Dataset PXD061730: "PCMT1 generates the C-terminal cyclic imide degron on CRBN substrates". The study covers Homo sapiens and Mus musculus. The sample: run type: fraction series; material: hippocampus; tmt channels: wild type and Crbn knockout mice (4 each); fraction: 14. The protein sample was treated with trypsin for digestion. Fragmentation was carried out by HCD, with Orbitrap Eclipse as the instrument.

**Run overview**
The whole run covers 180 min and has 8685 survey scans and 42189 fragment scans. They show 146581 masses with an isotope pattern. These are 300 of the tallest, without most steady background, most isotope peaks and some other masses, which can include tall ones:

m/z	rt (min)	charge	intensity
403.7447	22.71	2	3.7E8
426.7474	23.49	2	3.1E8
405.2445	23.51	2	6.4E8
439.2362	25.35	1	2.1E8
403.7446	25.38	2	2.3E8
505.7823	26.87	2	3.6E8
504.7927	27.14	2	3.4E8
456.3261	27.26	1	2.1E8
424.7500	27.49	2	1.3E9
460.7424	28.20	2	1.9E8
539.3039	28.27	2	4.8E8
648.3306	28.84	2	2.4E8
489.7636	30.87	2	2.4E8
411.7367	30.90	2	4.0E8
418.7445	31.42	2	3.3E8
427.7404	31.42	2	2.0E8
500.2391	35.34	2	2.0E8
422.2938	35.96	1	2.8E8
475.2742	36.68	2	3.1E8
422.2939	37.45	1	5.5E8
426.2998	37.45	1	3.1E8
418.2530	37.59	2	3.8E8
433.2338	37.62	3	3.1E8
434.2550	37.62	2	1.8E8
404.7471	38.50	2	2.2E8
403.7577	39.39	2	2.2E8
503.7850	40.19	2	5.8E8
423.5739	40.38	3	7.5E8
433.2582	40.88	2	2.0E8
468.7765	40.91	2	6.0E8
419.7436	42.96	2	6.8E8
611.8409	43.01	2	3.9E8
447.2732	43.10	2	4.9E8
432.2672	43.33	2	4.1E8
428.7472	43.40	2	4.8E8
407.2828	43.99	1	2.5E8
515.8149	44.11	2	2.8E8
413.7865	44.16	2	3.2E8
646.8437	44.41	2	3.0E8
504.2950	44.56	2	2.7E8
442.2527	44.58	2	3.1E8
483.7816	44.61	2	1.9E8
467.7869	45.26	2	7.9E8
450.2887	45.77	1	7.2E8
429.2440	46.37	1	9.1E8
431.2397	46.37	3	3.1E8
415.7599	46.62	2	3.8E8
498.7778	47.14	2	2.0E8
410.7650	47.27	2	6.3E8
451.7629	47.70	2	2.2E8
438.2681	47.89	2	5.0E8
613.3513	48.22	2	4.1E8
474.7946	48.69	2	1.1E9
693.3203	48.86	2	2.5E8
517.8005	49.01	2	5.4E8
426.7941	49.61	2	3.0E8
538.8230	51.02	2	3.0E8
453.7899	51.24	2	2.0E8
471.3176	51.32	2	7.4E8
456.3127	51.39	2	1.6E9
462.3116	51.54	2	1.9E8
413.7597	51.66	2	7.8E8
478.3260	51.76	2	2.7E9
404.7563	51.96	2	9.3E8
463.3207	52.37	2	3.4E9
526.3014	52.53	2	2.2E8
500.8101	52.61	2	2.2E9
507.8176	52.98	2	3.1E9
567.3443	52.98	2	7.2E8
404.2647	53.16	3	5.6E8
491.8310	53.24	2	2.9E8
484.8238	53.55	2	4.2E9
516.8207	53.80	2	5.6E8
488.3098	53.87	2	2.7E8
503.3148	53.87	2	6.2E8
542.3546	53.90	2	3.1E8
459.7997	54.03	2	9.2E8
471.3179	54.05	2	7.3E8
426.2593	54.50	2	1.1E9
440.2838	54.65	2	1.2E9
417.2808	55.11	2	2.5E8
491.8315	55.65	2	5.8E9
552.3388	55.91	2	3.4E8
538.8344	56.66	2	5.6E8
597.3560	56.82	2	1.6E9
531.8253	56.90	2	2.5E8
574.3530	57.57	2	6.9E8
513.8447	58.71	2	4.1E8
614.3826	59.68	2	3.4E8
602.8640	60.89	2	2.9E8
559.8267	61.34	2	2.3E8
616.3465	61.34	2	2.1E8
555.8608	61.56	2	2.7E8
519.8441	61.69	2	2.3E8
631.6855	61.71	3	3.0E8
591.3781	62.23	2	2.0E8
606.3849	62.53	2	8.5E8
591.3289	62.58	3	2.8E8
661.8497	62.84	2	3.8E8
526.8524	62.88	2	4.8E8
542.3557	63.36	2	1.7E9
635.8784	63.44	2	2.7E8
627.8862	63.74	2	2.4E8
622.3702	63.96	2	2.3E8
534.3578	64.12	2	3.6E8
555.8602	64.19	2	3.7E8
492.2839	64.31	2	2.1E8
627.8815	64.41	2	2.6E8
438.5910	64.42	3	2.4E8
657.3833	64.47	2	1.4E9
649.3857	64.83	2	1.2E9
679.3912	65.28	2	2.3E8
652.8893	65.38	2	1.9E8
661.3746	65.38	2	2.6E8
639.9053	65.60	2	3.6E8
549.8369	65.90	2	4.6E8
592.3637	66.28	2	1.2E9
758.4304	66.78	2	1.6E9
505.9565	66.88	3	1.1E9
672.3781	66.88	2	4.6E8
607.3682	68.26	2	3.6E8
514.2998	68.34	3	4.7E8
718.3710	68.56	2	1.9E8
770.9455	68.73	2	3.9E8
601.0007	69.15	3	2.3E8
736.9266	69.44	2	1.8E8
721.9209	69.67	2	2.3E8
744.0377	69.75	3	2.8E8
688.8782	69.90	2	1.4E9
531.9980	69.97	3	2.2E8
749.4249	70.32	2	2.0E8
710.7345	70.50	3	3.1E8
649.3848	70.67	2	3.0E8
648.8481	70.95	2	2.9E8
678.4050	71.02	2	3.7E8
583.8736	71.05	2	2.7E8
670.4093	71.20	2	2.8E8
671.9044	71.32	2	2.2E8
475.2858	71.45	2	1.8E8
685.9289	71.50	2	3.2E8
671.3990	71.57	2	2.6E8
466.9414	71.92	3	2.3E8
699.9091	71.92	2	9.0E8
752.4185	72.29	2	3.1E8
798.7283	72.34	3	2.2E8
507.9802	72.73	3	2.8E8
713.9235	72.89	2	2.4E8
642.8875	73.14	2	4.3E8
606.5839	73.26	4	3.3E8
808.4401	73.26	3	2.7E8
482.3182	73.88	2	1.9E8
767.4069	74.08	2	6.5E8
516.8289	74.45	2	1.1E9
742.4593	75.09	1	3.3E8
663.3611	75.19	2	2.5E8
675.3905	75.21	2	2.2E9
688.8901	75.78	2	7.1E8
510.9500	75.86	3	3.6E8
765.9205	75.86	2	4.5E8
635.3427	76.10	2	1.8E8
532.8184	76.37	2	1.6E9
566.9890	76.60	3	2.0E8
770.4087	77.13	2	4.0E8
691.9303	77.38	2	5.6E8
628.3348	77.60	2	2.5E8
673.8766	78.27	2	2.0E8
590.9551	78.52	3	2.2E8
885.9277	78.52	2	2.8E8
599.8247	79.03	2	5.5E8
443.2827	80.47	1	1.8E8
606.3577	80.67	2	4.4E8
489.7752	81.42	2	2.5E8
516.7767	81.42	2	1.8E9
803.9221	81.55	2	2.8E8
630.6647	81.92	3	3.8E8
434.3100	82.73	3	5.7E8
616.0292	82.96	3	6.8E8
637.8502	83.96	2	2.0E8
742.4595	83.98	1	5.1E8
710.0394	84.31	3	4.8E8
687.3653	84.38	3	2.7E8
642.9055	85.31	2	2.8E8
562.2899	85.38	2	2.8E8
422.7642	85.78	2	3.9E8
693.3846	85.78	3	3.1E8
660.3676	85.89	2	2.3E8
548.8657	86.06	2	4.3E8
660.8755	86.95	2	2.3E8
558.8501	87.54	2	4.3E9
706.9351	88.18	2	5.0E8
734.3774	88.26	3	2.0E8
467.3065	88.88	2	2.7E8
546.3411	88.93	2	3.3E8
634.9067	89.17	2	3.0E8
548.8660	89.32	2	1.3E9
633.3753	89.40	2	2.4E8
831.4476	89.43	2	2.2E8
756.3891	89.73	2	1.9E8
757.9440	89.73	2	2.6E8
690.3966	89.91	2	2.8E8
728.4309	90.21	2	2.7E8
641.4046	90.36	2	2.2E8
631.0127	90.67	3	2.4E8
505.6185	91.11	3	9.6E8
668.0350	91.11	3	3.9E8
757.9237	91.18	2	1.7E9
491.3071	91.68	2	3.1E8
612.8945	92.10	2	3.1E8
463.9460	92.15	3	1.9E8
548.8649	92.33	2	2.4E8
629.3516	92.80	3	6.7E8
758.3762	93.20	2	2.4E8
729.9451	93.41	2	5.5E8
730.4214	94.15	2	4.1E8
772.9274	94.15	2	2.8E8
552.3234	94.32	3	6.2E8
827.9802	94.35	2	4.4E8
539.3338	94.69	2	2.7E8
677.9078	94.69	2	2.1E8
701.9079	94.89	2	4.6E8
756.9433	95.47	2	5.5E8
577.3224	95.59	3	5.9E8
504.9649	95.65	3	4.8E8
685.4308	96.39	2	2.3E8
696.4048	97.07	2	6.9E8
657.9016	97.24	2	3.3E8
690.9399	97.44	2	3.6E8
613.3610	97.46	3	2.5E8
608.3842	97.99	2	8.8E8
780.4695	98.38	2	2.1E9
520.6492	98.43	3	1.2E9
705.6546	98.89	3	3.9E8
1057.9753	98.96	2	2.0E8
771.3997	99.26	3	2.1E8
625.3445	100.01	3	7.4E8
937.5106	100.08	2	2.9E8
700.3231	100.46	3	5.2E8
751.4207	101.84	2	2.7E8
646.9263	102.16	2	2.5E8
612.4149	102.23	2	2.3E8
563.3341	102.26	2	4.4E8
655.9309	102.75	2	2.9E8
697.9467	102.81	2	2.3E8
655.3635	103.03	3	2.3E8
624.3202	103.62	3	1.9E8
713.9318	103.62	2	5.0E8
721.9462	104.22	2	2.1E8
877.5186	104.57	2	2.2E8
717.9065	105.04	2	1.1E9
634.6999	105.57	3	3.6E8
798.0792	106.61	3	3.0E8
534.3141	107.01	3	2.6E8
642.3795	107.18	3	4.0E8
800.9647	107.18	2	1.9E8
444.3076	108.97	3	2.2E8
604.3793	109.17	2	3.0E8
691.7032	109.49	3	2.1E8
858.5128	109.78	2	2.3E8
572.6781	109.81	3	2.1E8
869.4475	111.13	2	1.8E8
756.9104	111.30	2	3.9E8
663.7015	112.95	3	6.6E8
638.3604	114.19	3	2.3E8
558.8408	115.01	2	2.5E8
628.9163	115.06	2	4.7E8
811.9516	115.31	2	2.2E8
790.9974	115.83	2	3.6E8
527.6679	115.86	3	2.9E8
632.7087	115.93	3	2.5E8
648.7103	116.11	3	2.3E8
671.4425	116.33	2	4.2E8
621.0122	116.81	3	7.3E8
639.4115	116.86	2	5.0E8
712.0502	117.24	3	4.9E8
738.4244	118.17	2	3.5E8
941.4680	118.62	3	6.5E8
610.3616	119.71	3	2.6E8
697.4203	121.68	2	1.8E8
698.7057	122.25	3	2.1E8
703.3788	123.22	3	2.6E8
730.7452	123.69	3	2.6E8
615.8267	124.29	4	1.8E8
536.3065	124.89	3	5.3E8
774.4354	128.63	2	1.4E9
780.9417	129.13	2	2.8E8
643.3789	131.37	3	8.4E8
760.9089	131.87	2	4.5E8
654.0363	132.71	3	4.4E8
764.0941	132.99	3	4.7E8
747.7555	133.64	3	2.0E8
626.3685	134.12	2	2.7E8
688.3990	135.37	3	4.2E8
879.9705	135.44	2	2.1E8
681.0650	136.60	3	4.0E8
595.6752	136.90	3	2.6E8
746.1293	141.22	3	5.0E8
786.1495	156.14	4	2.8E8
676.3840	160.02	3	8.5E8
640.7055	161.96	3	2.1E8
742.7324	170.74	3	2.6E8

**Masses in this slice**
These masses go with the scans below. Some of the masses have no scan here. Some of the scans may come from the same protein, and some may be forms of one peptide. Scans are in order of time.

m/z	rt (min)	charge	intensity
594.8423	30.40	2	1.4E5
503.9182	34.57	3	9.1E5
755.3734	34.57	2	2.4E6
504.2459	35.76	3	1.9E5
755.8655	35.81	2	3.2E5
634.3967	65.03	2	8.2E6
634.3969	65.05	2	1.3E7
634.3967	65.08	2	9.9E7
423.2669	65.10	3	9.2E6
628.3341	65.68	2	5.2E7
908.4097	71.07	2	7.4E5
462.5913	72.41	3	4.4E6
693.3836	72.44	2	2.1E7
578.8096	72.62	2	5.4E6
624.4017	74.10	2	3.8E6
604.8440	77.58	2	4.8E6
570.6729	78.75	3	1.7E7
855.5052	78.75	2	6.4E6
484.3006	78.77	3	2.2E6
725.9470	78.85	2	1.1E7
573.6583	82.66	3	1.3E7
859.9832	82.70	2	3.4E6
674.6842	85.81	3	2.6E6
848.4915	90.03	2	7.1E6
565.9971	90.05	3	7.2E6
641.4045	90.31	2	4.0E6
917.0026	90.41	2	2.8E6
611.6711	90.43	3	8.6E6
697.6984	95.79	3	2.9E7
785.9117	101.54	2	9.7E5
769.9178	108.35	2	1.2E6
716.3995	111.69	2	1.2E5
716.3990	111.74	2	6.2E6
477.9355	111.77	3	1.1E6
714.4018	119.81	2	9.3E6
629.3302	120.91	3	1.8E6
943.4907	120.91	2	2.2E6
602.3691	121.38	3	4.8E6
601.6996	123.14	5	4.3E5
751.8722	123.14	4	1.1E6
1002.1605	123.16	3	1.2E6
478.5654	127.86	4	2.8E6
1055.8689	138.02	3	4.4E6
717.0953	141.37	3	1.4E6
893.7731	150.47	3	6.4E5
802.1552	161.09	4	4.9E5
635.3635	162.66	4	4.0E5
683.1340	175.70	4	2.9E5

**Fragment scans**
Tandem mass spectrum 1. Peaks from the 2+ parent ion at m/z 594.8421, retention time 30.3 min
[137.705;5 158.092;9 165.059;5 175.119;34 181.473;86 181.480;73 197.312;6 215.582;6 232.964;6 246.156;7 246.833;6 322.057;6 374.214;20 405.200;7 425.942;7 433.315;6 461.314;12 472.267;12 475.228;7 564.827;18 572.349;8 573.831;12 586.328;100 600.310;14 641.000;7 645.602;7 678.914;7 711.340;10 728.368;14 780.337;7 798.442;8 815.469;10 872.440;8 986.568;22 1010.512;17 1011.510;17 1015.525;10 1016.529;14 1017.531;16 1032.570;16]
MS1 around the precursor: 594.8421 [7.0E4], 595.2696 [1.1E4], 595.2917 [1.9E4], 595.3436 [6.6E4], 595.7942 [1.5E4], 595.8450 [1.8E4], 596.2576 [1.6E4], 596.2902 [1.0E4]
Ranked matches:
1) [+304.2071]-RQPEQAR	probable
Labelled peaks: 586.33 -> precursor-17^2 | 175.12 -> y1 | 374.21 -> y3 | 728.37 -> y6 | 600.31 -> y5 | 461.31 -> b1 | 472.27 -> b5^2 | 815.47 -> b4 | 711.34 -> y6-17 | 158.09 -> y1-17 | 572.35 -> b2-17 | 798.44 -> b4-17 | 246.16 -> y2

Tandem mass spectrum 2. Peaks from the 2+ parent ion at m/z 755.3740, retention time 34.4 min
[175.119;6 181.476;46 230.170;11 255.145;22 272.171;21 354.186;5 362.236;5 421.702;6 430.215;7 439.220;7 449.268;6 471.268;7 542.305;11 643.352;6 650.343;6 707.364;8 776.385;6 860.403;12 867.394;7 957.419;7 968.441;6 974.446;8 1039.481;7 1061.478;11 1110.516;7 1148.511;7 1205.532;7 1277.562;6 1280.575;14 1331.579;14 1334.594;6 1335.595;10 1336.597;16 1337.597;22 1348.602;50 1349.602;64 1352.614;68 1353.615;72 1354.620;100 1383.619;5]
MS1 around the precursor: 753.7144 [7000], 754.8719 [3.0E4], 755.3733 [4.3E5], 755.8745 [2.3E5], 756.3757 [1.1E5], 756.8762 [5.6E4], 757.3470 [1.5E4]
Ranked matches:
1) [+304.2071]-GSSNGC[+57.0215]TAAQPR	confident
Labelled peaks: 255.15 -> y2-17 | 272.17 -> y2 | 860.40 -> y8 | 1061.48 -> y10 | 542.31 -> y5 | 974.45 -> y9 | 707.36 -> b5 | 1039.48 -> b8 | 1110.52 -> b9 | 957.42 -> y9-17 | 1148.51 -> y11 | 471.27 -> y4 | 867.39 -> b6 | 968.44 -> b7 | 449.27 -> b2 | 421.70 -> y8-18^2 | 650.34 -> b4 | 643.35 -> y6 | 175.12 -> y1 | 362.24 -> b1

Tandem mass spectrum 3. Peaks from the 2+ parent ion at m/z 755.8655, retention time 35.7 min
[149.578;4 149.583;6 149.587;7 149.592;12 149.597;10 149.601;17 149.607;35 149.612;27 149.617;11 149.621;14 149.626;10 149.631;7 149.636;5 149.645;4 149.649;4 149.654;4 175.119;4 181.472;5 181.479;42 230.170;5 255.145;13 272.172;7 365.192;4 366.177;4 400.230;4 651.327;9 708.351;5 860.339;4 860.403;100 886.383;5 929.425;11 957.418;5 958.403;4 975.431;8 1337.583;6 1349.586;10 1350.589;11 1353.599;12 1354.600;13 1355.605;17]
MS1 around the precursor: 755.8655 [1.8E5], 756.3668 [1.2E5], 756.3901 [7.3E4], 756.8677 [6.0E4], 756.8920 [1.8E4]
Against scan 2, the neutral mass is about 0.98 Da heavier. Recurring here: scan 2's y1, y2 and y8. Shifted by that mass: scan 2's b4 to 651.33, b5 to 708.35, y9 to 975.43.
Ranked matches:
1) [+304.2071]-GSSN[+0.9840]GC[+57.0215]TAAQPR	confident
Labelled peaks: 860.40 -> y8 | 255.15 -> y2-17 | 651.33 -> b4 | 975.43 -> y9 | 272.17 -> y2 | 957.42 -> y9-18 | 708.35 -> b5 | 175.12 -> y1 | 958.40 -> y9-17 | 400.23 -> y3

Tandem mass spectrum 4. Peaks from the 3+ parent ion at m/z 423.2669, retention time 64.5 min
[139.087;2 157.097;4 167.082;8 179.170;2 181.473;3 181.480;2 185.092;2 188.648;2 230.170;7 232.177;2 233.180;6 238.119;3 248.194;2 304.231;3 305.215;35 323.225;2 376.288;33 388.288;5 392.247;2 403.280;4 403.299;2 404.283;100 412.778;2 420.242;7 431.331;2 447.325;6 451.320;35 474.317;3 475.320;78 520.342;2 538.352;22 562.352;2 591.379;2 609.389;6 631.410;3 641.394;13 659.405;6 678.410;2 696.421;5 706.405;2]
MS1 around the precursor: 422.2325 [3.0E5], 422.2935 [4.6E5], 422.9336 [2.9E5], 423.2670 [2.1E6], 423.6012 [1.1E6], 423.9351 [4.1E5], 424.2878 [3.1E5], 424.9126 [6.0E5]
Ranked matches:
1) [+304.2071]-VAPSASK[+304.2071]	confident
Labelled peaks: 404.28 -> b1 | 475.32 -> b2 | 305.22 -> cleaved tag | 451.32 -> y1 | 376.29 -> a1 | 538.35 -> y2 | 641.39 -> b4-18 | 167.08 -> internal PS-18 | 659.41 -> b4 | 447.33 -> a2 | 609.39 -> y3 | 696.42 -> y4 | 157.10 -> internal PS-28 | 631.41 -> a4 | 185.09 -> internal PS | 678.41 -> y4-18 | 520.34 -> y2-18 | 591.38 -> y3-18

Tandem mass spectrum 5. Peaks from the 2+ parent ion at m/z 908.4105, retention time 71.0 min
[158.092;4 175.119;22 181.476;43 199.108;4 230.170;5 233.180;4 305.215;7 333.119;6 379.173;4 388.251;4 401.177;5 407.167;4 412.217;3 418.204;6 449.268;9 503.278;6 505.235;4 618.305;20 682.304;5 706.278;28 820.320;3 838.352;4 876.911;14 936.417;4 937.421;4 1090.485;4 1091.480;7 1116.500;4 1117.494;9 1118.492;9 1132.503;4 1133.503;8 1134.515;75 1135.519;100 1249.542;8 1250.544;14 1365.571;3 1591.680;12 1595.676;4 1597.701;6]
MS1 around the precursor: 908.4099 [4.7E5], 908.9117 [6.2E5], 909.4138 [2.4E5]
Ranked matches:
1) [+304.2071]-M[+15.9949]DDPTVNW[+31.9898]SNER	probable
Labelled peaks: 1135.52 -> y9+i | 1134.52 -> y9 | 706.28 -> y5-17 | 175.12 -> y1 | 618.31 -> b3-64 | 1118.49 -> y9-17+i | 1117.49 -> y9-17 | 1249.54 -> y10 | 305.22 -> cleaved tag | 503.28 -> b2-64 | 418.20 -> y3 | 401.18 -> y3-17 | 682.30 -> b3 | 937.42 -> y7+i | 1116.50 -> y9-18 | 505.24 -> y4 | 936.42 -> y7 | 158.09 -> y1-17 | 412.22 -> internal PTVN | 820.32 -> y6-17

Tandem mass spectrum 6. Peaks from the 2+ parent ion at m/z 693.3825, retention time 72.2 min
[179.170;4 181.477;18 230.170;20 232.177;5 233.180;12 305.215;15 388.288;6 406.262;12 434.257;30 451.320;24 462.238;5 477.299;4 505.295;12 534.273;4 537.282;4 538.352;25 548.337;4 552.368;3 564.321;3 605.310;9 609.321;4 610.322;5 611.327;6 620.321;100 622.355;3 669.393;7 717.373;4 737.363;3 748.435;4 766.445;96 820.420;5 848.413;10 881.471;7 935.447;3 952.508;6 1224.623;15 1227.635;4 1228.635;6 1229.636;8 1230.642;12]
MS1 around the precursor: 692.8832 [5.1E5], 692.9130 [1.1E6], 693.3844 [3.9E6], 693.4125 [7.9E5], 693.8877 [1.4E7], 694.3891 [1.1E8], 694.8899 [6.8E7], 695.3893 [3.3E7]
Ranked matches:
1) [+304.2071]-EADPMSK[+304.2071]	confident
Labelled peaks: 620.32 -> b3 | 766.45 -> y4 | 434.26 -> b1 | 538.35 -> y2 | 451.32 -> y1 | 305.22 -> cleaved tag | 505.30 -> b2 | 406.26 -> a1 | 848.41 -> b5 | 881.47 -> y5 | 669.39 -> y3 | 952.51 -> y6 | 820.42 -> a5 | 717.37 -> b4 | 477.30 -> a2 | 748.44 -> y4-18 | 935.45 -> b6

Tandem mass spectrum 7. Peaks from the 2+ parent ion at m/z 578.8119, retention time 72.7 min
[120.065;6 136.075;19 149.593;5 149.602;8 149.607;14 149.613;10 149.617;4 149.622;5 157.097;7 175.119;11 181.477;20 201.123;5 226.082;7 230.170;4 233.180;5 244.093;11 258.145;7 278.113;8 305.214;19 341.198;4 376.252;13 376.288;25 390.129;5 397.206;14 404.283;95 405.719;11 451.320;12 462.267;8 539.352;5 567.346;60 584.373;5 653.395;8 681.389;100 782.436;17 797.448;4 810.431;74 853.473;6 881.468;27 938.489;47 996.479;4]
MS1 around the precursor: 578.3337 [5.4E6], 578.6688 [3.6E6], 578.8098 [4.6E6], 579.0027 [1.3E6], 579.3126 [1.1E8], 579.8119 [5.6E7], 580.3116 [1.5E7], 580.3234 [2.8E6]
Ranked matches:
1) [+304.2071]-VYNEAGVT	confident
Labelled peaks: 681.39 -> b3 | 404.28 -> b1 | 810.43 -> b4 | 567.35 -> b2 | 938.49 -> b6 | 881.47 -> b5 | 376.29 -> a1 | 305.21 -> cleaved tag | 136.08 -> imm(Y) | 782.44 -> a4 | 244.09 -> internal NE | 278.11 -> internal YN | 653.40 -> a3 | 258.15 -> y3-18 | 157.10 -> internal GV | 226.08 -> internal NE-18 | 853.47 -> a5 | 120.07 -> y1 | 201.12 -> y2-18 | 539.35 -> a2

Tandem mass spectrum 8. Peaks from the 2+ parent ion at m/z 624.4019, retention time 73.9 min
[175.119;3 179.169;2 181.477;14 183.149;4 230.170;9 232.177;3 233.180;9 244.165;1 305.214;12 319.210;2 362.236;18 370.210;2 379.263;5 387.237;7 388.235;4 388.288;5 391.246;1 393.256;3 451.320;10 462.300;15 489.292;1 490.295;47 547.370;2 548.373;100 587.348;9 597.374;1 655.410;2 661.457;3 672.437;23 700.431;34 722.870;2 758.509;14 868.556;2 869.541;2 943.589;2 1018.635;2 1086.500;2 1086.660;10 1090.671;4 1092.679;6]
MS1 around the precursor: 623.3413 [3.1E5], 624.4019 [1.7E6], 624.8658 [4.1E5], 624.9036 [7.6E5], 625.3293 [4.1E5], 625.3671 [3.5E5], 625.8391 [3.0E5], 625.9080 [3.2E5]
Ranked matches: unassigned

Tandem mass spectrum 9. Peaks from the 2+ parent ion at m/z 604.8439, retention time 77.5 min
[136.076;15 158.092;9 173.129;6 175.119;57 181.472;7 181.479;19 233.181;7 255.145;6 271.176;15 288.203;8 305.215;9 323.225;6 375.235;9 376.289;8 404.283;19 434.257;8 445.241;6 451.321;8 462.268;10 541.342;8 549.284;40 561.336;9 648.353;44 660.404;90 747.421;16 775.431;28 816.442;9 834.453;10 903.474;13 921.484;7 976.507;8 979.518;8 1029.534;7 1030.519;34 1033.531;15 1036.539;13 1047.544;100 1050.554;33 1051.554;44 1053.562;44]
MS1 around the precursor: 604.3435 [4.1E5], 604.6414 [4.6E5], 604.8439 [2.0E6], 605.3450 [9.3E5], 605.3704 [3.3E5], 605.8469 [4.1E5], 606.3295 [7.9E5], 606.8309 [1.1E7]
Ranked matches:
1) [+304.2071]-EDVVSSIR	confident
Labelled peaks: 660.40 -> y6 | 175.12 -> y1 | 648.35 -> b3 | 549.28 -> b2 | 775.43 -> y7 | 747.42 -> b4 | 271.18 -> y2-17 | 903.47 -> b6-18 | 834.45 -> b5 | 462.27 -> y4 | 158.09 -> y1-17 | 816.44 -> b5-18 | 305.22 -> cleaved tag | 375.24 -> y3 | 561.34 -> y5 | 288.20 -> y2 | 434.26 -> b1 | 921.48 -> b6 | 445.24 -> y4-17

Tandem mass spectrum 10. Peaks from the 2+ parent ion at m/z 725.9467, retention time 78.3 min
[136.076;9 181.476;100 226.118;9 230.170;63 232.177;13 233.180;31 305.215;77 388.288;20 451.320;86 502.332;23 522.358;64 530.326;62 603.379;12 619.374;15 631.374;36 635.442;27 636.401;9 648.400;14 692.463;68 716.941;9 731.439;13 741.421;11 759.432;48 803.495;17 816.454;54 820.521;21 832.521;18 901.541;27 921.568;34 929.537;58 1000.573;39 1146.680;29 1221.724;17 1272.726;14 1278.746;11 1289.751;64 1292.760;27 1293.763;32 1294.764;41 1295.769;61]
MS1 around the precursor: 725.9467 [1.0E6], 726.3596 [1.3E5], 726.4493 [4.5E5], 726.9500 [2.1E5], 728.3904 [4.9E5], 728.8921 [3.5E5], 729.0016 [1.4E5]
Ranked matches:
1) [+304.2071]-PQTQGLAK[+304.2071]	confident
Labelled peaks: 451.32 -> y1 | 305.22 -> cleaved tag | 692.46 -> y4 | 522.36 -> y2 | 530.33 -> b2 | 929.54 -> b6 | 816.45 -> b5 | 759.43 -> b4 | 1000.57 -> b7 | 631.37 -> b3 | 921.57 -> y6 | 635.44 -> y3 | 901.54 -> a6 | 502.33 -> a2 | 820.52 -> y5 | 803.50 -> y5-17 | 731.44 -> a4 | 603.38 -> a3 | 741.42 -> b4-18 | 716.94 -> precursor-18^2

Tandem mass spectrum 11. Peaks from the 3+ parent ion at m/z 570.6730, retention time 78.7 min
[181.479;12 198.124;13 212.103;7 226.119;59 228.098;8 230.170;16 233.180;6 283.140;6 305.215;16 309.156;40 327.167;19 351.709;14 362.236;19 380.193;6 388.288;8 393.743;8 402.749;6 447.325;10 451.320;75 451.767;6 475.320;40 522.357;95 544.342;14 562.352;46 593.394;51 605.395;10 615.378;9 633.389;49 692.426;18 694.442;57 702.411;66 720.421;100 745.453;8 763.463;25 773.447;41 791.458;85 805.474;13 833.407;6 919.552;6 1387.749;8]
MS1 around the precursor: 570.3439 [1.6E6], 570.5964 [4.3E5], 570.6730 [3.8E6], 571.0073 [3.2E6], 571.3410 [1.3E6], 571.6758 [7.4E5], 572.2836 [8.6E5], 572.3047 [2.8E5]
Ranked matches:
1) [+304.2071]-GLSASAPQTAAK[+304.2071]	confident
Labelled peaks: 720.42 -> b5 | 522.36 -> y2 | 791.46 -> b6 | 451.32 -> y1 | 702.41 -> b5-18 | 226.12 -> internal PQ | 694.44 -> y4 | 593.39 -> y3 | 633.39 -> b4 | 562.35 -> b3 | 773.45 -> b6-18 | 475.32 -> b2 | 309.16 -> internal PQT-18 | 763.46 -> a6 | 362.24 -> b1 | 327.17 -> internal PQT | 692.43 -> a5 | 305.22 -> cleaved tag | 544.34 -> b3-18 | 198.12 -> internal PQ-28 | 805.47 -> y5-17 | 605.40 -> a4 | 447.33 -> a2 | 615.38 -> b4-18 | 402.75 -> y5-18^2 | 451.77 -> y6-17^2 | 919.55 -> y6

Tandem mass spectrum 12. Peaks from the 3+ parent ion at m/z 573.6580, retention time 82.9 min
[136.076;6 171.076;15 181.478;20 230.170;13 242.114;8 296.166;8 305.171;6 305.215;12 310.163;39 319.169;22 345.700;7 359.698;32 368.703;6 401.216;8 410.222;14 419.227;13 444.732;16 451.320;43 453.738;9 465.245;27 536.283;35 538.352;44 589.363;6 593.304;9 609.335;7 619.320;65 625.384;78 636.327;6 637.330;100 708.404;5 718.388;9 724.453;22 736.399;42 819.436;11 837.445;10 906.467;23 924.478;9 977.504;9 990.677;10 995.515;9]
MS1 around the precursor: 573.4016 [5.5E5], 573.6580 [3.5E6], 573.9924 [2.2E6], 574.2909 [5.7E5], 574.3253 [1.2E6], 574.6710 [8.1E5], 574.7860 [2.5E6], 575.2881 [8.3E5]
Ranked matches:
1) [+304.2071]-C[+57.0215]ATVTSAVSSK[+304.2071]	confident
Labelled peaks: 637.33 -> b3 | 625.38 -> y3 | 619.32 -> b3-18 | 538.35 -> y2 | 451.32 -> y1 | 736.40 -> b4 | 536.28 -> b2 | 465.25 -> b1 | 906.47 -> b6-18 | 724.45 -> y4 | 305.22 -> cleaved tag | 819.44 -> b5-18 | 837.45 -> b5 | 924.48 -> b6 | 718.39 -> b4-18 | 977.50 -> b7-18 | 995.52 -> b7 | 609.34 -> a3 | 708.40 -> a4

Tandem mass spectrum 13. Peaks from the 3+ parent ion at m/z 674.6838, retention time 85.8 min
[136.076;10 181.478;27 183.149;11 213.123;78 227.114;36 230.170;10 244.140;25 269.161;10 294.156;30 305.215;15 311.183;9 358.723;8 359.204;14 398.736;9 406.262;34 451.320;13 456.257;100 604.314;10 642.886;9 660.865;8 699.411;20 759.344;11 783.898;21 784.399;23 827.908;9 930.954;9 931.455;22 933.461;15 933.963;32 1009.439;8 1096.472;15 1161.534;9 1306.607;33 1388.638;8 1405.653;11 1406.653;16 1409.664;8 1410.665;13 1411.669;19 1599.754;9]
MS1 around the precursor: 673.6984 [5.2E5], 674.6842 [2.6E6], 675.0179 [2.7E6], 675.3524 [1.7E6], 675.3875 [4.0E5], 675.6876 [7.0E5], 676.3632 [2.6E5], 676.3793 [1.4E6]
Ranked matches:
1) [+304.2071]-TPGRPLSSYGMDSRPP	confident
Labelled peaks: 456.26 -> y4 | 213.12 -> y2 | 406.26 -> b1 | 1306.61 -> y12 | 244.14 -> internal SR | 784.40 -> b12^2+i | 783.90 -> b12^2 | 699.41 -> b4-17 | 305.22 -> cleaved tag | 1096.47 -> y10 | 759.34 -> y7 | 136.08 -> imm(Y) | 1599.75 -> y15-17 | 311.18 -> internal PGR | 398.74 -> b5-17^2 | 358.72 -> b4^2 | 660.87 -> b10^2 | 1009.44 -> y9

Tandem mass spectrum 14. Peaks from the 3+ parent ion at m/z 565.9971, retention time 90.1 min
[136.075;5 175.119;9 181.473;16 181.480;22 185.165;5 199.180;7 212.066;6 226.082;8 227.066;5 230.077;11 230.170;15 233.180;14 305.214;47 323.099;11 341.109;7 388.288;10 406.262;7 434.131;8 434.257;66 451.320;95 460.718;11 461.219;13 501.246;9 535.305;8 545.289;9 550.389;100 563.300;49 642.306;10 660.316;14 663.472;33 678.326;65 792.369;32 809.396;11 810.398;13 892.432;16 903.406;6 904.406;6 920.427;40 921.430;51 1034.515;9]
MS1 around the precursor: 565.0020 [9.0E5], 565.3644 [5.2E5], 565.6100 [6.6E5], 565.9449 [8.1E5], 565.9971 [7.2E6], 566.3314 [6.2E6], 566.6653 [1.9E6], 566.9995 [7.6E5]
Ranked matches:
1) [+304.2071]-EEDNQLIVK[+304.2071]	confident
Labelled peaks: 550.39 -> y2 | 451.32 -> y1 | 434.26 -> b1 | 678.33 -> b3 | 563.30 -> b2 | 305.21 -> cleaved tag | 920.43 -> b5 | 663.47 -> y3 | 792.37 -> b4 | 892.43 -> a5 | 660.32 -> b3-18 | 230.08 -> internal DN | 545.29 -> b2-18 | 535.31 -> a2 | 406.26 -> a1 | 904.41 -> b5-17+i | 903.41 -> b5-17

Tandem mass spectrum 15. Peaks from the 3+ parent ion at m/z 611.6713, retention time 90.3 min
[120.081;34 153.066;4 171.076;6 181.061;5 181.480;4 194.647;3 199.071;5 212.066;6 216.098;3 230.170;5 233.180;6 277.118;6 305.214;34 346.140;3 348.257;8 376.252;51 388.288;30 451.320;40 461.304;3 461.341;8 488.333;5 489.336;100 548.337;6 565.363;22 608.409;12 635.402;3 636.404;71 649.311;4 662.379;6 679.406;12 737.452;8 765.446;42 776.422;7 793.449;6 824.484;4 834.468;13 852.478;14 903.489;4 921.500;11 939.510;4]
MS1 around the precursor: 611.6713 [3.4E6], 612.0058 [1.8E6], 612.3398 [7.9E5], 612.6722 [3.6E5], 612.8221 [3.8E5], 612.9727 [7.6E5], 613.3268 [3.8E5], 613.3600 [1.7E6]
Ranked matches:
1) [+304.2071]-ALFESSTNNNK[+304.2071]	confident
Labelled peaks: 489.34 -> b2 | 636.40 -> b3 | 376.25 -> b1 | 765.45 -> b4 | 451.32 -> y1 | 120.08 -> imm(F) | 305.21 -> cleaved tag | 565.36 -> y2 | 852.48 -> b5 | 834.47 -> b5-18 | 679.41 -> y3 | 608.41 -> a3 | 921.50 -> b6-18 | 348.26 -> a1 | 461.34 -> a2 | 737.45 -> a4 | 776.42 -> y4-17 | 662.38 -> y3-17 | 793.45 -> y4 | 277.12 -> internal FE | 548.34 -> y2-17 | 824.48 -> a5 | 939.51 -> b6 | 216.10 -> internal TN

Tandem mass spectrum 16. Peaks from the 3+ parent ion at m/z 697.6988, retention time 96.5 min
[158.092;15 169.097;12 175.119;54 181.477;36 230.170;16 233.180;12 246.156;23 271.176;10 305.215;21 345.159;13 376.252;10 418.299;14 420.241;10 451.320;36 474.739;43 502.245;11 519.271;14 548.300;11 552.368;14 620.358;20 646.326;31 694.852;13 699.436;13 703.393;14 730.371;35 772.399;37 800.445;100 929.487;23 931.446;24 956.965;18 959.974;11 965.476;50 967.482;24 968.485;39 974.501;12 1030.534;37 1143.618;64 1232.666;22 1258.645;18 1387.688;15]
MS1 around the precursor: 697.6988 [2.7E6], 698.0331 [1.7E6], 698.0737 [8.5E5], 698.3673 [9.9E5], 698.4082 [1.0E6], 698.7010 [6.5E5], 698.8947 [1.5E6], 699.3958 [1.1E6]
Ranked matches:
1) [+304.2071]-AGDREDITEPAIC[+57.0215]ALR	confident
Labelled peaks: 800.45 -> y7 | 1143.62 -> y10 | 175.12 -> y1 | 474.74 -> b6^2 | 1030.53 -> y9 | 772.40 -> y13^2 | 730.37 -> b11^2 | 646.33 -> b9^2 | 931.45 -> b6-17 | 929.49 -> y8 | 305.22 -> cleaved tag | 1258.65 -> y11 | 1387.69 -> y12 | 158.09 -> y1-17 | 519.27 -> y4 | 703.39 -> y6 | 345.16 -> internal AIC[+57.0215] | 694.85 -> b10^2 | 169.10 -> internal PA | 502.25 -> y4-17 | 548.30 -> b3 | 271.18 -> y2-17 | 376.25 -> b1

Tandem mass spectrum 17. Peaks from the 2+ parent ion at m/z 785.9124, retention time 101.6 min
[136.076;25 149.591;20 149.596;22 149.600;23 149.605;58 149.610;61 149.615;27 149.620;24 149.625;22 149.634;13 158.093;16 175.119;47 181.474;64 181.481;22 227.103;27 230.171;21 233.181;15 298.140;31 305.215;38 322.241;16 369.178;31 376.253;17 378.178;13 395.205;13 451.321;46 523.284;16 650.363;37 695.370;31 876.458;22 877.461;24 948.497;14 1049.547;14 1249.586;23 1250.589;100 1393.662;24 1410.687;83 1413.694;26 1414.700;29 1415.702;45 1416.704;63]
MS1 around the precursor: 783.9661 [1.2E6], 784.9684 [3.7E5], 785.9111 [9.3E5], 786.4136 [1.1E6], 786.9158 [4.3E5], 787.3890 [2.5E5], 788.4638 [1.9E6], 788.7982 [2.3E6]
Ranked matches:
1) [+304.2071]-W[+31.9898]TAPEAALYGR	probable
Labelled peaks: 175.12 -> y1 | 305.22 -> cleaved tag | 650.36 -> y6 | 695.37 -> b3 | 136.08 -> imm(Y) | 877.46 -> y8+i | 876.46 -> y8 | 523.28 -> b1 | 158.09 -> y1-17 | 395.21 -> y3 | 378.18 -> y3-17

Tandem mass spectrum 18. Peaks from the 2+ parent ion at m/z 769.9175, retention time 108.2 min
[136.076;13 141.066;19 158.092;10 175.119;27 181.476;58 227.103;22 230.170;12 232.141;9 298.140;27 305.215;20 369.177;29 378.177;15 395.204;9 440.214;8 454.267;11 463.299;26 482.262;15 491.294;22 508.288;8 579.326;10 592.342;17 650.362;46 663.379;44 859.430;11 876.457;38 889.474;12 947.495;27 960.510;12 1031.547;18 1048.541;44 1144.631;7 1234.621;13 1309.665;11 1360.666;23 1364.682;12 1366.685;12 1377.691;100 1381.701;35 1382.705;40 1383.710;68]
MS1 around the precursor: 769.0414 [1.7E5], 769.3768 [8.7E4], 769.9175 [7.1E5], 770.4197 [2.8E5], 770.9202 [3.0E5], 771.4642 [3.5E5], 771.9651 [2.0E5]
Against scan 17, the neutral mass is about 31.99 Da lighter. Shared peaks include that scan's y1, y3, y6 and y8. Shifted by that mass: that scan's b1 to 491.29, b3 to 663.38.
Ranked matches:
1) [+304.2071]-WTAPEAALYGR	confident
Labelled peaks: 650.36 -> y6 | 663.38 -> b3 | 1048.54 -> y10 | 876.46 -> y8 | 369.18 -> internal APEA | 947.50 -> y9 | 175.12 -> y1 | 298.14 -> internal APE | 463.30 -> a1 | 227.10 -> internal PE | 491.29 -> b1 | 305.22 -> cleaved tag | 1031.55 -> b7 | 592.34 -> b2 | 482.26 -> internal PEAAL | 378.18 -> y3-17 | 136.08 -> imm(Y) | 889.47 -> b5 | 960.51 -> b6 | 859.43 -> y8-17 | 158.09 -> y1-17 | 579.33 -> y5 | 232.14 -> y2 | 395.20 -> y3 | 508.29 -> y4 | 1144.63 -> b8

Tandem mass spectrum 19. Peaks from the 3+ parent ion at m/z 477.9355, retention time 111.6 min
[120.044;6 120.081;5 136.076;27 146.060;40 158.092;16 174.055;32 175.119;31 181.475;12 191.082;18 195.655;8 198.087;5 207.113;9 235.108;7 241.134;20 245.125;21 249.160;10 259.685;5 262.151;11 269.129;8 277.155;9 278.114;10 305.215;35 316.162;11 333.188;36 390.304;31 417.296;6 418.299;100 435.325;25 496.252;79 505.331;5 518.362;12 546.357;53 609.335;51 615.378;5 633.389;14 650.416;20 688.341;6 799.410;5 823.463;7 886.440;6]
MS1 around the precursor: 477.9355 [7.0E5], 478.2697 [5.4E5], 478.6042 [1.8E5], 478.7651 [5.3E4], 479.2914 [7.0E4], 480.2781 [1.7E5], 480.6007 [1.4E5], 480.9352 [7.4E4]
Ranked matches:
1) [+304.2071]-LQSW[+3.9949]LYASR	probable
Labelled peaks: 418.30 -> b1 | 496.25 -> y4 | 546.36 -> b2 | 609.34 -> y5 | 333.19 -> y3 | 305.22 -> cleaved tag | 390.30 -> a1 | 175.12 -> y1 | 136.08 -> imm(Y) | 245.13 -> y2-17 | 158.09 -> y1-17 | 633.39 -> b3 | 518.36 -> a2 | 316.16 -> y3-17 | 262.15 -> y2 | 278.11 -> internal SW[+3.9949] | 249.16 -> internal LY-28 | 277.16 -> internal LY | 207.11 -> internal YA-28 | 235.11 -> internal YA | 823.46 -> b4 | 886.44 -> y7 | 799.41 -> y6 | 615.38 -> b3-18

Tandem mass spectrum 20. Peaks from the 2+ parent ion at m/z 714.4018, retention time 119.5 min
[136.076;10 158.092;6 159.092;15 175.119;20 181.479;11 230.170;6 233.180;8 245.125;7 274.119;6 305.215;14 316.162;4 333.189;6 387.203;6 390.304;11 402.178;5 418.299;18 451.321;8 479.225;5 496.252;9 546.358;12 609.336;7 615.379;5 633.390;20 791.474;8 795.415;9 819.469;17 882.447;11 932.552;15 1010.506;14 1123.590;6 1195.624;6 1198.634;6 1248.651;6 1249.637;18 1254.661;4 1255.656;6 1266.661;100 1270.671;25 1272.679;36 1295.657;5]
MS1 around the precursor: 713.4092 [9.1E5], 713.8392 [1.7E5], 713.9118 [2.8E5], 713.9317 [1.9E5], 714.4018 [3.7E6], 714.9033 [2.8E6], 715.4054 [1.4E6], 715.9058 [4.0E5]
Against scan 19, the neutral mass is about 4.00 Da lighter. The peaks in common include scan 19's b1, b2, b3, y1, y3, y4 and y5. Moved by the same mass: scan 19's b4 to 819.47, y6 to 795.42, y7 to 882.45.
Ranked matches:
1) [+304.2071]-LQSWLYASR	confident
Labelled peaks: 633.39 -> b3 | 175.12 -> y1 | 418.30 -> b1 | 819.47 -> b4 | 159.09 -> imm(W) | 932.55 -> b5 | 1010.51 -> y8 | 305.22 -> cleaved tag | 546.36 -> b2 | 882.45 -> y7 | 390.30 -> a1 | 136.08 -> imm(Y) | 496.25 -> y4 | 795.42 -> y6 | 791.47 -> a4 | 245.13 -> y2-17 | 609.34 -> y5 | 387.20 -> internal SWL | 158.09 -> y1-17 | 274.12 -> internal SW | 333.19 -> y3 | 615.38 -> b3-18 | 479.23 -> y4-17 | 402.18 -> internal QSW | 316.16 -> y3-17

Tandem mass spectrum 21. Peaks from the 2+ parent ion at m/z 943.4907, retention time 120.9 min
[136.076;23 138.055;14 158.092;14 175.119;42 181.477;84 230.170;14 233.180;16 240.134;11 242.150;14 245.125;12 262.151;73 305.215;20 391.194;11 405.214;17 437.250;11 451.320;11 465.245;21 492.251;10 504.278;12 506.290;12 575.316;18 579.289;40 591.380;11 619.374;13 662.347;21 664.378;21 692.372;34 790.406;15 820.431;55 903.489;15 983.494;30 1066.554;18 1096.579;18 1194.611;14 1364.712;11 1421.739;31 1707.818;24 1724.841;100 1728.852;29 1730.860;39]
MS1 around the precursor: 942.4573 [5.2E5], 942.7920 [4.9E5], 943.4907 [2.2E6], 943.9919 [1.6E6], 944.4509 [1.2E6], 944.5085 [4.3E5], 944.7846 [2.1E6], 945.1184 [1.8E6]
Ranked matches:
1) [+304.2071]-C[+57.0215]GGIQYLQSAIESR	confident
Labelled peaks: 262.15 -> y2 | 820.43 -> b5 | 175.12 -> y1 | 579.29 -> b3 | 692.37 -> b4 | 1421.74 -> y13 | 983.49 -> b6 | 136.08 -> imm(Y) | 664.38 -> a4 | 662.35 -> y6 | 465.25 -> b1 | 305.22 -> cleaved tag | 1096.58 -> b7 | 1066.55 -> y9 | 575.32 -> y5 | 405.21 -> internal IQY | 903.49 -> y8 | 790.41 -> y7 | 158.09 -> y1-17 | 242.15 -> internal IQ | 1194.61 -> y10 | 245.13 -> y2-17 | 504.28 -> y4 | 391.19 -> y3 | 1364.71 -> y12 | 437.25 -> a1

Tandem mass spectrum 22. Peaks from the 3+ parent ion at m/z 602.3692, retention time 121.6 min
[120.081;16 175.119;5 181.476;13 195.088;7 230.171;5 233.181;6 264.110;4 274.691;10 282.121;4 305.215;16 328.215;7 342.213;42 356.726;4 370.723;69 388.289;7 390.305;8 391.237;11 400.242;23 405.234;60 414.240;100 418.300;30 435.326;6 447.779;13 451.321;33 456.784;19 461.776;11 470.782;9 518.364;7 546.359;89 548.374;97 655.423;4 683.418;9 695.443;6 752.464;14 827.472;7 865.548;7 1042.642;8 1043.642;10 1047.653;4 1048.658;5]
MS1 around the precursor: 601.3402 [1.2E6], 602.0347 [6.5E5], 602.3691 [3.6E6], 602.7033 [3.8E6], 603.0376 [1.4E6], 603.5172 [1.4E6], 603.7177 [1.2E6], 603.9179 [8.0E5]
Ranked matches:
1) [+304.2071]-LQHGSILGFPK[+304.2071]	confident
Labelled peaks: 414.24 -> b5^2 | 548.37 -> y2 | 546.36 -> b2 | 370.72 -> b4^2 | 405.23 -> b5-18^2 | 342.21 -> b3^2 | 451.32 -> y1 | 418.30 -> b1 | 120.08 -> imm(F) | 305.22 -> cleaved tag | 752.46 -> y4 | 461.78 -> b6-18^2 | 274.69 -> y2^2 | 683.42 -> b3 | 470.78 -> b6^2 | 390.31 -> a1 | 518.36 -> a2 | 195.09 -> internal HG | 865.55 -> y5 | 827.47 -> b5 | 695.44 -> y3 | 1048.66 -> y7-18+i | 282.12 -> internal HGS | 655.42 -> a3 | 264.11 -> internal HGS-18 | 1047.65 -> y7-18

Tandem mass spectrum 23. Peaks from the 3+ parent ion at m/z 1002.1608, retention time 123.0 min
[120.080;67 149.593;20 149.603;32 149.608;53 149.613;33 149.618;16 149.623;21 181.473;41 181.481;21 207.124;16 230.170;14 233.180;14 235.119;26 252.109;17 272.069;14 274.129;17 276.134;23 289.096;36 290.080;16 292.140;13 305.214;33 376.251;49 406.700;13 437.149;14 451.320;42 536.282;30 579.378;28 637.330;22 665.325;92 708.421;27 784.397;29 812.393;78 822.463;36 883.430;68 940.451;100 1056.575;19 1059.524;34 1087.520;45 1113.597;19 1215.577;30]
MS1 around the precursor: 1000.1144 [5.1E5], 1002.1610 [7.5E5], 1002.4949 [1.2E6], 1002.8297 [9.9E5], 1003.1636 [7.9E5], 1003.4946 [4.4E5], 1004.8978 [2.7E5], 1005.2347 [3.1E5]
Ranked matches:
1) [+304.2071]-AC[+57.0215]EFAGFQC[+57.0215]QIQFGPHNEQK[+304.2071]	confident
Labelled peaks: 940.45 -> b6 | 665.33 -> b3 | 812.39 -> b4 | 883.43 -> b5 | 120.08 -> imm(F) | 376.25 -> b1 | 1087.52 -> b7 | 451.32 -> y1 | 289.10 -> internal QC[+57.0215] | 822.46 -> y4 | 1059.52 -> a7 | 305.21 -> cleaved tag | 1215.58 -> b8 | 536.28 -> b2 | 784.40 -> a4 | 579.38 -> y2 | 708.42 -> y3 | 235.12 -> internal PH | 276.13 -> internal FQ | 637.33 -> a3 | 1113.60 -> y7 | 1056.58 -> y6 | 252.11 -> internal HN | 290.08 -> internal C[+57.0215]E | 207.12 -> internal PH-28 | 272.07 -> internal C[+57.0215]E-18 | 437.15 -> internal C[+57.0215]EF | 292.14 -> internal GPH

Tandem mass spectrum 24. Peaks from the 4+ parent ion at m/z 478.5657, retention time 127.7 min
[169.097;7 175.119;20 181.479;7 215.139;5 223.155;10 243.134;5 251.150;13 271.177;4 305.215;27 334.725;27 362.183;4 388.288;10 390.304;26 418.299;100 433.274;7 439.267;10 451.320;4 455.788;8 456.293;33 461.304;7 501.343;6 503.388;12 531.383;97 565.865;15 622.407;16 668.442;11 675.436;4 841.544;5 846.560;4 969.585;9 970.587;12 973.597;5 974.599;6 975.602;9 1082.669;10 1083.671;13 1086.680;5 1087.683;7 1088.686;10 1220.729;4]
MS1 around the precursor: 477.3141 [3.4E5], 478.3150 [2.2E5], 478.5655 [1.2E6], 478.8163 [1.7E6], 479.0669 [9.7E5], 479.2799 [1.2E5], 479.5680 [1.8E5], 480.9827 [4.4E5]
Ranked matches:
1) [+304.2071]-LIHLEIK[+304.2071]PAIR	confident
Labelled peaks: 418.30 -> b1 | 531.38 -> b2 | 456.29 -> y4 | 305.22 -> cleaved tag | 334.73 -> b3^2 | 390.30 -> a1 | 175.12 -> y1 | 622.41 -> y8^2 | 565.87 -> y7^2 | 251.15 -> internal IH | 503.39 -> a2 | 668.44 -> b3 | 439.27 -> y4-17 | 223.16 -> internal IH-28 | 455.79 -> b5^2 | 169.10 -> internal PA | 501.34 -> y6^2 | 243.13 -> internal LE | 215.14 -> internal LE-28 | 675.44 -> internal EIK[+304.2071] | 271.18 -> y2-17

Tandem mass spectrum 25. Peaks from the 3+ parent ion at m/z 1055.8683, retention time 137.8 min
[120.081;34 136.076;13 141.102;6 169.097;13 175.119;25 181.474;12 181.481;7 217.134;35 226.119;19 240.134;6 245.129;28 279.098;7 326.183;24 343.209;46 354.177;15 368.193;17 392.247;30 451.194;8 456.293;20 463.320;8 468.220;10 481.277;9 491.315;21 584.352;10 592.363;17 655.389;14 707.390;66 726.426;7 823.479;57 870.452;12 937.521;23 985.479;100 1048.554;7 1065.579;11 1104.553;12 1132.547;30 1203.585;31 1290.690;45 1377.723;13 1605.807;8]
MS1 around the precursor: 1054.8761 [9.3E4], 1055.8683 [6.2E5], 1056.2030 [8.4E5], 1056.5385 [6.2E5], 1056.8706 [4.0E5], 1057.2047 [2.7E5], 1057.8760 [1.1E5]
Ranked matches:
1) [+304.2071]-SVTDYDFAPFLNNSPQQNPAAQIPAR	possible
2) [+304.2071]-SVTDYDFAPFLNNSPQQNPAAQLPAR	possible
Labelled peaks (best match): 985.48 -> b6 | 707.39 -> b4 | 823.48 -> y8 | 343.21 -> y3 | 1290.69 -> y12 | 217.13 -> internal PF-28 | 120.08 -> imm(F) | 1203.59 -> b8 | 1132.55 -> b7 | 392.25 -> b1 | 245.13 -> internal PF | 175.12 -> y1 | 326.18 -> y3-17 | 937.52 -> y9 | 491.32 -> b2 | 456.29 -> y4 | 226.12 -> internal PQ | 368.19 -> internal PAAQ | 592.36 -> b3 | 354.18 -> internal PQQ | 655.39 -> y6 | 169.10 -> internal AP | 1377.72 -> y13 | 136.08 -> imm(Y) | 870.45 -> b5 | 1104.55 -> a7 | 1065.58 -> y10 | 468.22 -> internal PQQN | 584.35 -> y5 | 481.28 -> internal PAAQI | 463.32 -> a2 | 1605.81 -> y15 | 1048.55 -> y10-17 | 726.43 -> y7 | 279.10 -> internal DY | 141.10 -> internal AP-28 | 240.13 -> internal PAA

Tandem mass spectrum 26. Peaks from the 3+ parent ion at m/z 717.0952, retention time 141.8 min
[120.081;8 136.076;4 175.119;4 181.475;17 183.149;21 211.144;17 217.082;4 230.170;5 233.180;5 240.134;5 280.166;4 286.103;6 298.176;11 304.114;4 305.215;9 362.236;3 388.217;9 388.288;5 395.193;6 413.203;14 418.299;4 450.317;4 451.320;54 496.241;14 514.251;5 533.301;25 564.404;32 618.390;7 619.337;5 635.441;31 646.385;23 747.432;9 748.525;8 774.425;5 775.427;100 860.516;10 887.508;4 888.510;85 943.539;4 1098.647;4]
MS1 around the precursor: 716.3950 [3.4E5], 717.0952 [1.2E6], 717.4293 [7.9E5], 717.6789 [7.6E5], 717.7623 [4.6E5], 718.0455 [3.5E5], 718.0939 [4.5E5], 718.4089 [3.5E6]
Ranked matches:
1) [+304.2071]-GGNLELPLSDTLAIK[+304.2071]	confident
Labelled peaks: 775.43 -> b5 | 888.51 -> b6 | 451.32 -> y1 | 564.40 -> y2 | 635.44 -> y3 | 533.30 -> b3 | 646.39 -> b4 | 183.15 -> internal LP-28 | 211.14 -> internal LP | 413.20 -> internal PLSD | 298.18 -> internal PLS | 860.52 -> a6 | 747.43 -> a5 | 305.22 -> cleaved tag | 748.53 -> y4 | 618.39 -> a4 | 286.10 -> internal SDT-18 | 514.25 -> internal PLSDT | 280.17 -> internal PLS-18 | 304.11 -> internal SDT | 217.08 -> internal DT | 1098.65 -> b8 | 362.24 -> b1

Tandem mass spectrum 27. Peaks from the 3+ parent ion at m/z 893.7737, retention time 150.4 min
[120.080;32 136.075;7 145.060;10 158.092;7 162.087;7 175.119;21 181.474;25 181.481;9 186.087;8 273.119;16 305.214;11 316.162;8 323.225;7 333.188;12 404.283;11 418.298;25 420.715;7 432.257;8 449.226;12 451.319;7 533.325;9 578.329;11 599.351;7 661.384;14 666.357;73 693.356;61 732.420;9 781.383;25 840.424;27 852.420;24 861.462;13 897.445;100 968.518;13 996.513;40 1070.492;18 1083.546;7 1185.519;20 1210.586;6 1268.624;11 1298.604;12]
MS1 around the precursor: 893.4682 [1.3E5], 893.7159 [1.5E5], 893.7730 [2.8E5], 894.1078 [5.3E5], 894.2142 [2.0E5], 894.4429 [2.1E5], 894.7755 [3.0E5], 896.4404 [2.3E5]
Ranked matches:
1) [+304.2071]-LC[+57.0215]DFGVSGQLIDSMAN[+0.9840]SFVGTR	confident
Labelled peaks: 897.45 -> b5 | 666.36 -> y6 | 693.36 -> b3 | 996.51 -> b6 | 120.08 -> imm(F) | 840.42 -> b4 | 781.38 -> y7 | 418.30 -> b1 | 852.42 -> y8 | 175.12 -> y1 | 1185.52 -> y11 | 1070.49 -> y10 | 273.12 -> internal SGQ | 968.52 -> a6 | 1298.60 -> y12 | 333.19 -> y3 | 305.21 -> cleaved tag | 1268.62 -> b9 | 578.33 -> b2 | 145.06 -> internal SG | 186.09 -> internal GQ | 432.26 -> y4 | 316.16 -> y3-17 | 1083.55 -> b7 | 158.09 -> y1-17

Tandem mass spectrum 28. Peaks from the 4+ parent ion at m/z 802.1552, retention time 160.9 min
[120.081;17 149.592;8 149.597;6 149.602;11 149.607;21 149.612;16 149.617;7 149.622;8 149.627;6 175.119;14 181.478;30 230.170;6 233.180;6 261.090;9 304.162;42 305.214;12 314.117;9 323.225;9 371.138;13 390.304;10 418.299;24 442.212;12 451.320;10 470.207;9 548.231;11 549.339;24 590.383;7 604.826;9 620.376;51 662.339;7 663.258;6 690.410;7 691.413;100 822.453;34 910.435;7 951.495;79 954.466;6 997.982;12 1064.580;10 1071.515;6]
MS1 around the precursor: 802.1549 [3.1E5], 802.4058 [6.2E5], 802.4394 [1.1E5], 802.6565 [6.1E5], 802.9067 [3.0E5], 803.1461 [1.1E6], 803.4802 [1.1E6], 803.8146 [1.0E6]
Ranked matches:
1) [+304.2071]-LMAAMEIFSAQQQEDIK[+304.2071]DEDER	confident
Labelled peaks: 691.41 -> b4 | 951.50 -> b6 | 620.38 -> b3 | 304.16 -> y2 | 822.45 -> b5 | 549.34 -> b2 | 418.30 -> b1 | 120.08 -> imm(F) | 175.12 -> y1 | 997.98 -> y14^2 | 305.21 -> cleaved tag | 548.23 -> y4 | 1064.58 -> b7 | 390.30 -> a1 | 261.09 -> internal ME | 604.83 -> y7^2 | 910.44 -> y12-17^2 | 662.34 -> y8^2 | 1071.52 -> y15^2 | 663.26 -> y5 | 954.47 -> y13^2

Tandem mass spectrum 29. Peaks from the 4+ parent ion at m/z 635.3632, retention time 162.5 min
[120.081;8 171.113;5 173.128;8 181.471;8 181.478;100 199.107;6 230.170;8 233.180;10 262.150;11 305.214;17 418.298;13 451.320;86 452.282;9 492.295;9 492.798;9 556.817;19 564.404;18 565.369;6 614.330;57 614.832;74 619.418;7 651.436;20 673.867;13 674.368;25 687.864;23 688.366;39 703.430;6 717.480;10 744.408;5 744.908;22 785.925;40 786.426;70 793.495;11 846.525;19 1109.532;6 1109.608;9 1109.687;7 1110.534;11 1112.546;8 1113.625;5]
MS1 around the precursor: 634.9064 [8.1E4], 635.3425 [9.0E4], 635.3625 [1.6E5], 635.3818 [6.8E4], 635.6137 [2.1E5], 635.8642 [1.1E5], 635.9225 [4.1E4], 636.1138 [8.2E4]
Ranked matches:
1) [+304.2071]-LLSVEHEDFLTVAESLK[+304.2071]	confident
Labelled peaks: 451.32 -> y1 | 614.83 -> b8^2+i | 786.43 -> b11-18^2+i | 614.33 -> b8^2 | 785.93 -> b11-18^2 | 687.86 -> b9^2 | 651.44 -> y3 | 556.82 -> b7^2 | 846.53 -> b5 | 564.40 -> y2 | 305.21 -> cleaved tag | 418.30 -> b1 | 717.48 -> b4 | 492.80 -> b6^2+i | 492.30 -> b6^2 | 120.08 -> imm(F) | 744.41 -> b10^2

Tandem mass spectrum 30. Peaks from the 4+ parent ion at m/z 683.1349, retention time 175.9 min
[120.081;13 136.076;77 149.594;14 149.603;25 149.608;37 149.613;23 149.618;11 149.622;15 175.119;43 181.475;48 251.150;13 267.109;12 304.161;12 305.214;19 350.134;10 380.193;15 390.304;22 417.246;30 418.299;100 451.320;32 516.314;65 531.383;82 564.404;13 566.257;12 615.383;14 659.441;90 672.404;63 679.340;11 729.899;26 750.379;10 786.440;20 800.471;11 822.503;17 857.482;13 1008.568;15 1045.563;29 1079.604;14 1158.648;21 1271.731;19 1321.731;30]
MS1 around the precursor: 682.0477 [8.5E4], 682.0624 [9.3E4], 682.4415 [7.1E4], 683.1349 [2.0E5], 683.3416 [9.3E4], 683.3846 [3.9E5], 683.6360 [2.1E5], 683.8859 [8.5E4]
Ranked matches:
1) [+304.2071]-LLQYADALEHLLSTGQGVVLER	confident
Labelled peaks: 418.30 -> b1 | 659.44 -> b3 | 531.38 -> b2 | 136.08 -> imm(Y) | 516.31 -> y4 | 672.40 -> y6 | 175.12 -> y1 | 1321.73 -> b9 | 417.25 -> y3 | 1045.56 -> y10 | 729.90 -> b10^2 | 390.30 -> a1 | 1158.65 -> y11 | 786.44 -> b11^2 | 1271.73 -> y12 | 305.21 -> cleaved tag | 822.50 -> b4 | 380.19 -> internal LEH | 1008.57 -> b6 | 615.38 -> y5 | 1079.60 -> b7 | 857.48 -> y8 | 251.15 -> internal HL | 267.11 -> internal EH | 304.16 -> y2 | 350.13 -> internal YAD

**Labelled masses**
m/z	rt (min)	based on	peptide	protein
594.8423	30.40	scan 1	[+304.2071]-RQPEQAR	Arhgap44
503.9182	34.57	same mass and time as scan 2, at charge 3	[+304.2071]-GSSNGC[+57.0215]TAAQPR	Btbd8
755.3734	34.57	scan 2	[+304.2071]-GSSNGC[+57.0215]TAAQPR	Btbd8
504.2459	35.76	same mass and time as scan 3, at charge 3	[+304.2071]-GSSN[+0.9840]GC[+57.0215]TAAQPR	Btbd8
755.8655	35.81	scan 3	[+304.2071]-GSSN[+0.9840]GC[+57.0215]TAAQPR	Btbd8
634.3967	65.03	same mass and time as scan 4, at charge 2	[+304.2071]-VAPSASK[+304.2071]	Arhgap44
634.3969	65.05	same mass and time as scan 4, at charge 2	[+304.2071]-VAPSASK[+304.2071]	Arhgap44
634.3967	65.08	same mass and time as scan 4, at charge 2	[+304.2071]-VAPSASK[+304.2071]	Arhgap44
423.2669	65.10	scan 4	[+304.2071]-VAPSASK[+304.2071]	Arhgap44
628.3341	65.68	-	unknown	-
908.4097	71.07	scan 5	[+304.2071]-M[+15.9949]DDPTVNW[+31.9898]SNER	Gspt1
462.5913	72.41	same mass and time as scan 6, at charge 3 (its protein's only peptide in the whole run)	[+304.2071]-EADPMSK[+304.2071]	Ykt6 (rests on one peptide)
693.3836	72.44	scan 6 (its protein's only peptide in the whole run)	[+304.2071]-EADPMSK[+304.2071]	Ykt6 (rests on one peptide)
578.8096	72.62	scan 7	[+304.2071]-VYNEAGVT	Glud1
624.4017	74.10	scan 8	unknown	-
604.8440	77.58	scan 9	[+304.2071]-EDVVSSIR	Tomm5
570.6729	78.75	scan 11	[+304.2071]-GLSASAPQTAAK[+304.2071]	Btbd8
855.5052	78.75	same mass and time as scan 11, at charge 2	[+304.2071]-GLSASAPQTAAK[+304.2071]	Btbd8
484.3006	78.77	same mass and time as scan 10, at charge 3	[+304.2071]-PQTQGLAK[+304.2071]	Src (or a close relative)
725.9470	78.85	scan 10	[+304.2071]-PQTQGLAK[+304.2071]	Src (or a close relative)
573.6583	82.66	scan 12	[+304.2071]-C[+57.0215]ATVTSAVSSK[+304.2071]	Btbd8
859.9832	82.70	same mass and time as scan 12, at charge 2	[+304.2071]-C[+57.0215]ATVTSAVSSK[+304.2071]	Btbd8
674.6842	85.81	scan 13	[+304.2071]-TPGRPLSSYGMDSRPP	Map2k1
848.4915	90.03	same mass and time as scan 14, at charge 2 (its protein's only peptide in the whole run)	[+304.2071]-EEDNQLIVK[+304.2071]	Cd82 (rests on one peptide)
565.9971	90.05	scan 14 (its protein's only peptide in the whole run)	[+304.2071]-EEDNQLIVK[+304.2071]	Cd82 (rests on one peptide)
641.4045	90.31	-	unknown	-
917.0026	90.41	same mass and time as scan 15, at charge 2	[+304.2071]-ALFESSTNNNK[+304.2071]	Myo6
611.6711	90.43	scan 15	[+304.2071]-ALFESSTNNNK[+304.2071]	Myo6
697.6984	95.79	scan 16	[+304.2071]-AGDREDITEPAIC[+57.0215]ALR	Ctnnb1
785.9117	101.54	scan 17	[+304.2071]-W[+31.9898]TAPEAALYGR	Src (or a close relative)
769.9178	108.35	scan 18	[+304.2071]-WTAPEAALYGR	Src (or a close relative)
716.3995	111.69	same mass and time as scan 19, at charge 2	[+304.2071]-LQSW[+3.9949]LYASR	Ndufa10
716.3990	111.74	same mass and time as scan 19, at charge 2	[+304.2071]-LQSW[+3.9949]LYASR	Ndufa10
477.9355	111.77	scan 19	[+304.2071]-LQSW[+3.9949]LYASR	Ndufa10
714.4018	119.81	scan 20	[+304.2071]-LQSWLYASR	Ndufa10
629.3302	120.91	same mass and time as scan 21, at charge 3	[+304.2071]-C[+57.0215]GGIQYLQSAIESR	Myo6
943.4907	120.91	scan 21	[+304.2071]-C[+57.0215]GGIQYLQSAIESR	Myo6
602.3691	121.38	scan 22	[+304.2071]-LQHGSILGFPK[+304.2071]	Glud1 (or a close relative)
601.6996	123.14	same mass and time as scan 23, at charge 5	[+304.2071]-AC[+57.0215]EFAGFQC[+57.0215]QIQFGPHNEQK[+304.2071]	Tln1
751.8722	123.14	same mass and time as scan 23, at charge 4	[+304.2071]-AC[+57.0215]EFAGFQC[+57.0215]QIQFGPHNEQK[+304.2071]	Tln1
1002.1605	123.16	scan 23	[+304.2071]-AC[+57.0215]EFAGFQC[+57.0215]QIQFGPHNEQK[+304.2071]	Tln1
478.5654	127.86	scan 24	[+304.2071]-LIHLEIK[+304.2071]PAIR	Map2k1 (or a close relative)
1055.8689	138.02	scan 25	[+304.2071]-SVTDYDFAPFLNNSPQQNPAAQIPAR (I or L uncertain)	Myo6
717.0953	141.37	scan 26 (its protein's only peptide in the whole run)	[+304.2071]-GGNLELPLSDTLAIK[+304.2071]	Abcd2 (rests on one peptide)
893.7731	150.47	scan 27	[+304.2071]-LC[+57.0215]DFGVSGQLIDSMAN[+0.9840]SFVGTR	Map2k1 (or a close relative)
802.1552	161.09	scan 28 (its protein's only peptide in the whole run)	[+304.2071]-LMAAMEIFSAQQQEDIK[+304.2071]DEDER	Faf1 (rests on one peptide)
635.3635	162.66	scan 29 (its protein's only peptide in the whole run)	[+304.2071]-LLSVEHEDFLTVAESLK[+304.2071]	Rcbtb1 (rests on one peptide)
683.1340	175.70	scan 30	[+304.2071]-LLQYADALEHLLSTGQGVVLER	Ndufa10

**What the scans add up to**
- Scans 1 and 4: 2 peptides of Rho GTPase-activating protein 44 (Arhgap44, Q5SSM3). These scans cover residues 292-298 and 483-489 of its 814 residues.
- Scans 2, 3, 11 and 12: 3 peptides of BTB/POZ domain-containing protein 8 (Btbd8, D3YUB6). These scans cover residues 809-820, 823-834 and 1151-1161 of its 1751 residues.
- Scans 7 and 22: 2 peptides of Glutamate dehydrogenase 1, mitochondrial (Glud1, P26443). These scans cover residues 353-363 and 549-556 of its 558 residues. 1 of the peptides could also come from a close relative.
- Scans 10, 17 and 18: 2 peptides of Proto-oncogene tyrosine-protein kinase Src (Src, P05480). These scans cover residues 252-259 and 430-440 of its 535 residues. Each could also come from a close relative.
- Scans 13, 24 and 27: 3 peptides of Dual specificity mitogen-activated protein kinase kinase 1 (Map2k1, P31938). These scans cover residues 98-108, 206-227 and 292-307 of its 393 residues. 2 of the peptides could also come from a close relative.
- Scans 15, 21 and 25: 3 peptides of Unconventional myosin-VI (Myo6, Q64331). These scans cover residues 619-629, 1110-1135 and 1233-1246 of its 1262 residues.
- Scans 19, 20 and 30: 2 peptides of NADH dehydrogenase [ubiquinone] 1 alpha subcomplex subunit 10, mitochondrial (Ndufa10, Q99LC3). These scans cover residues 131-161 of its 355 residues.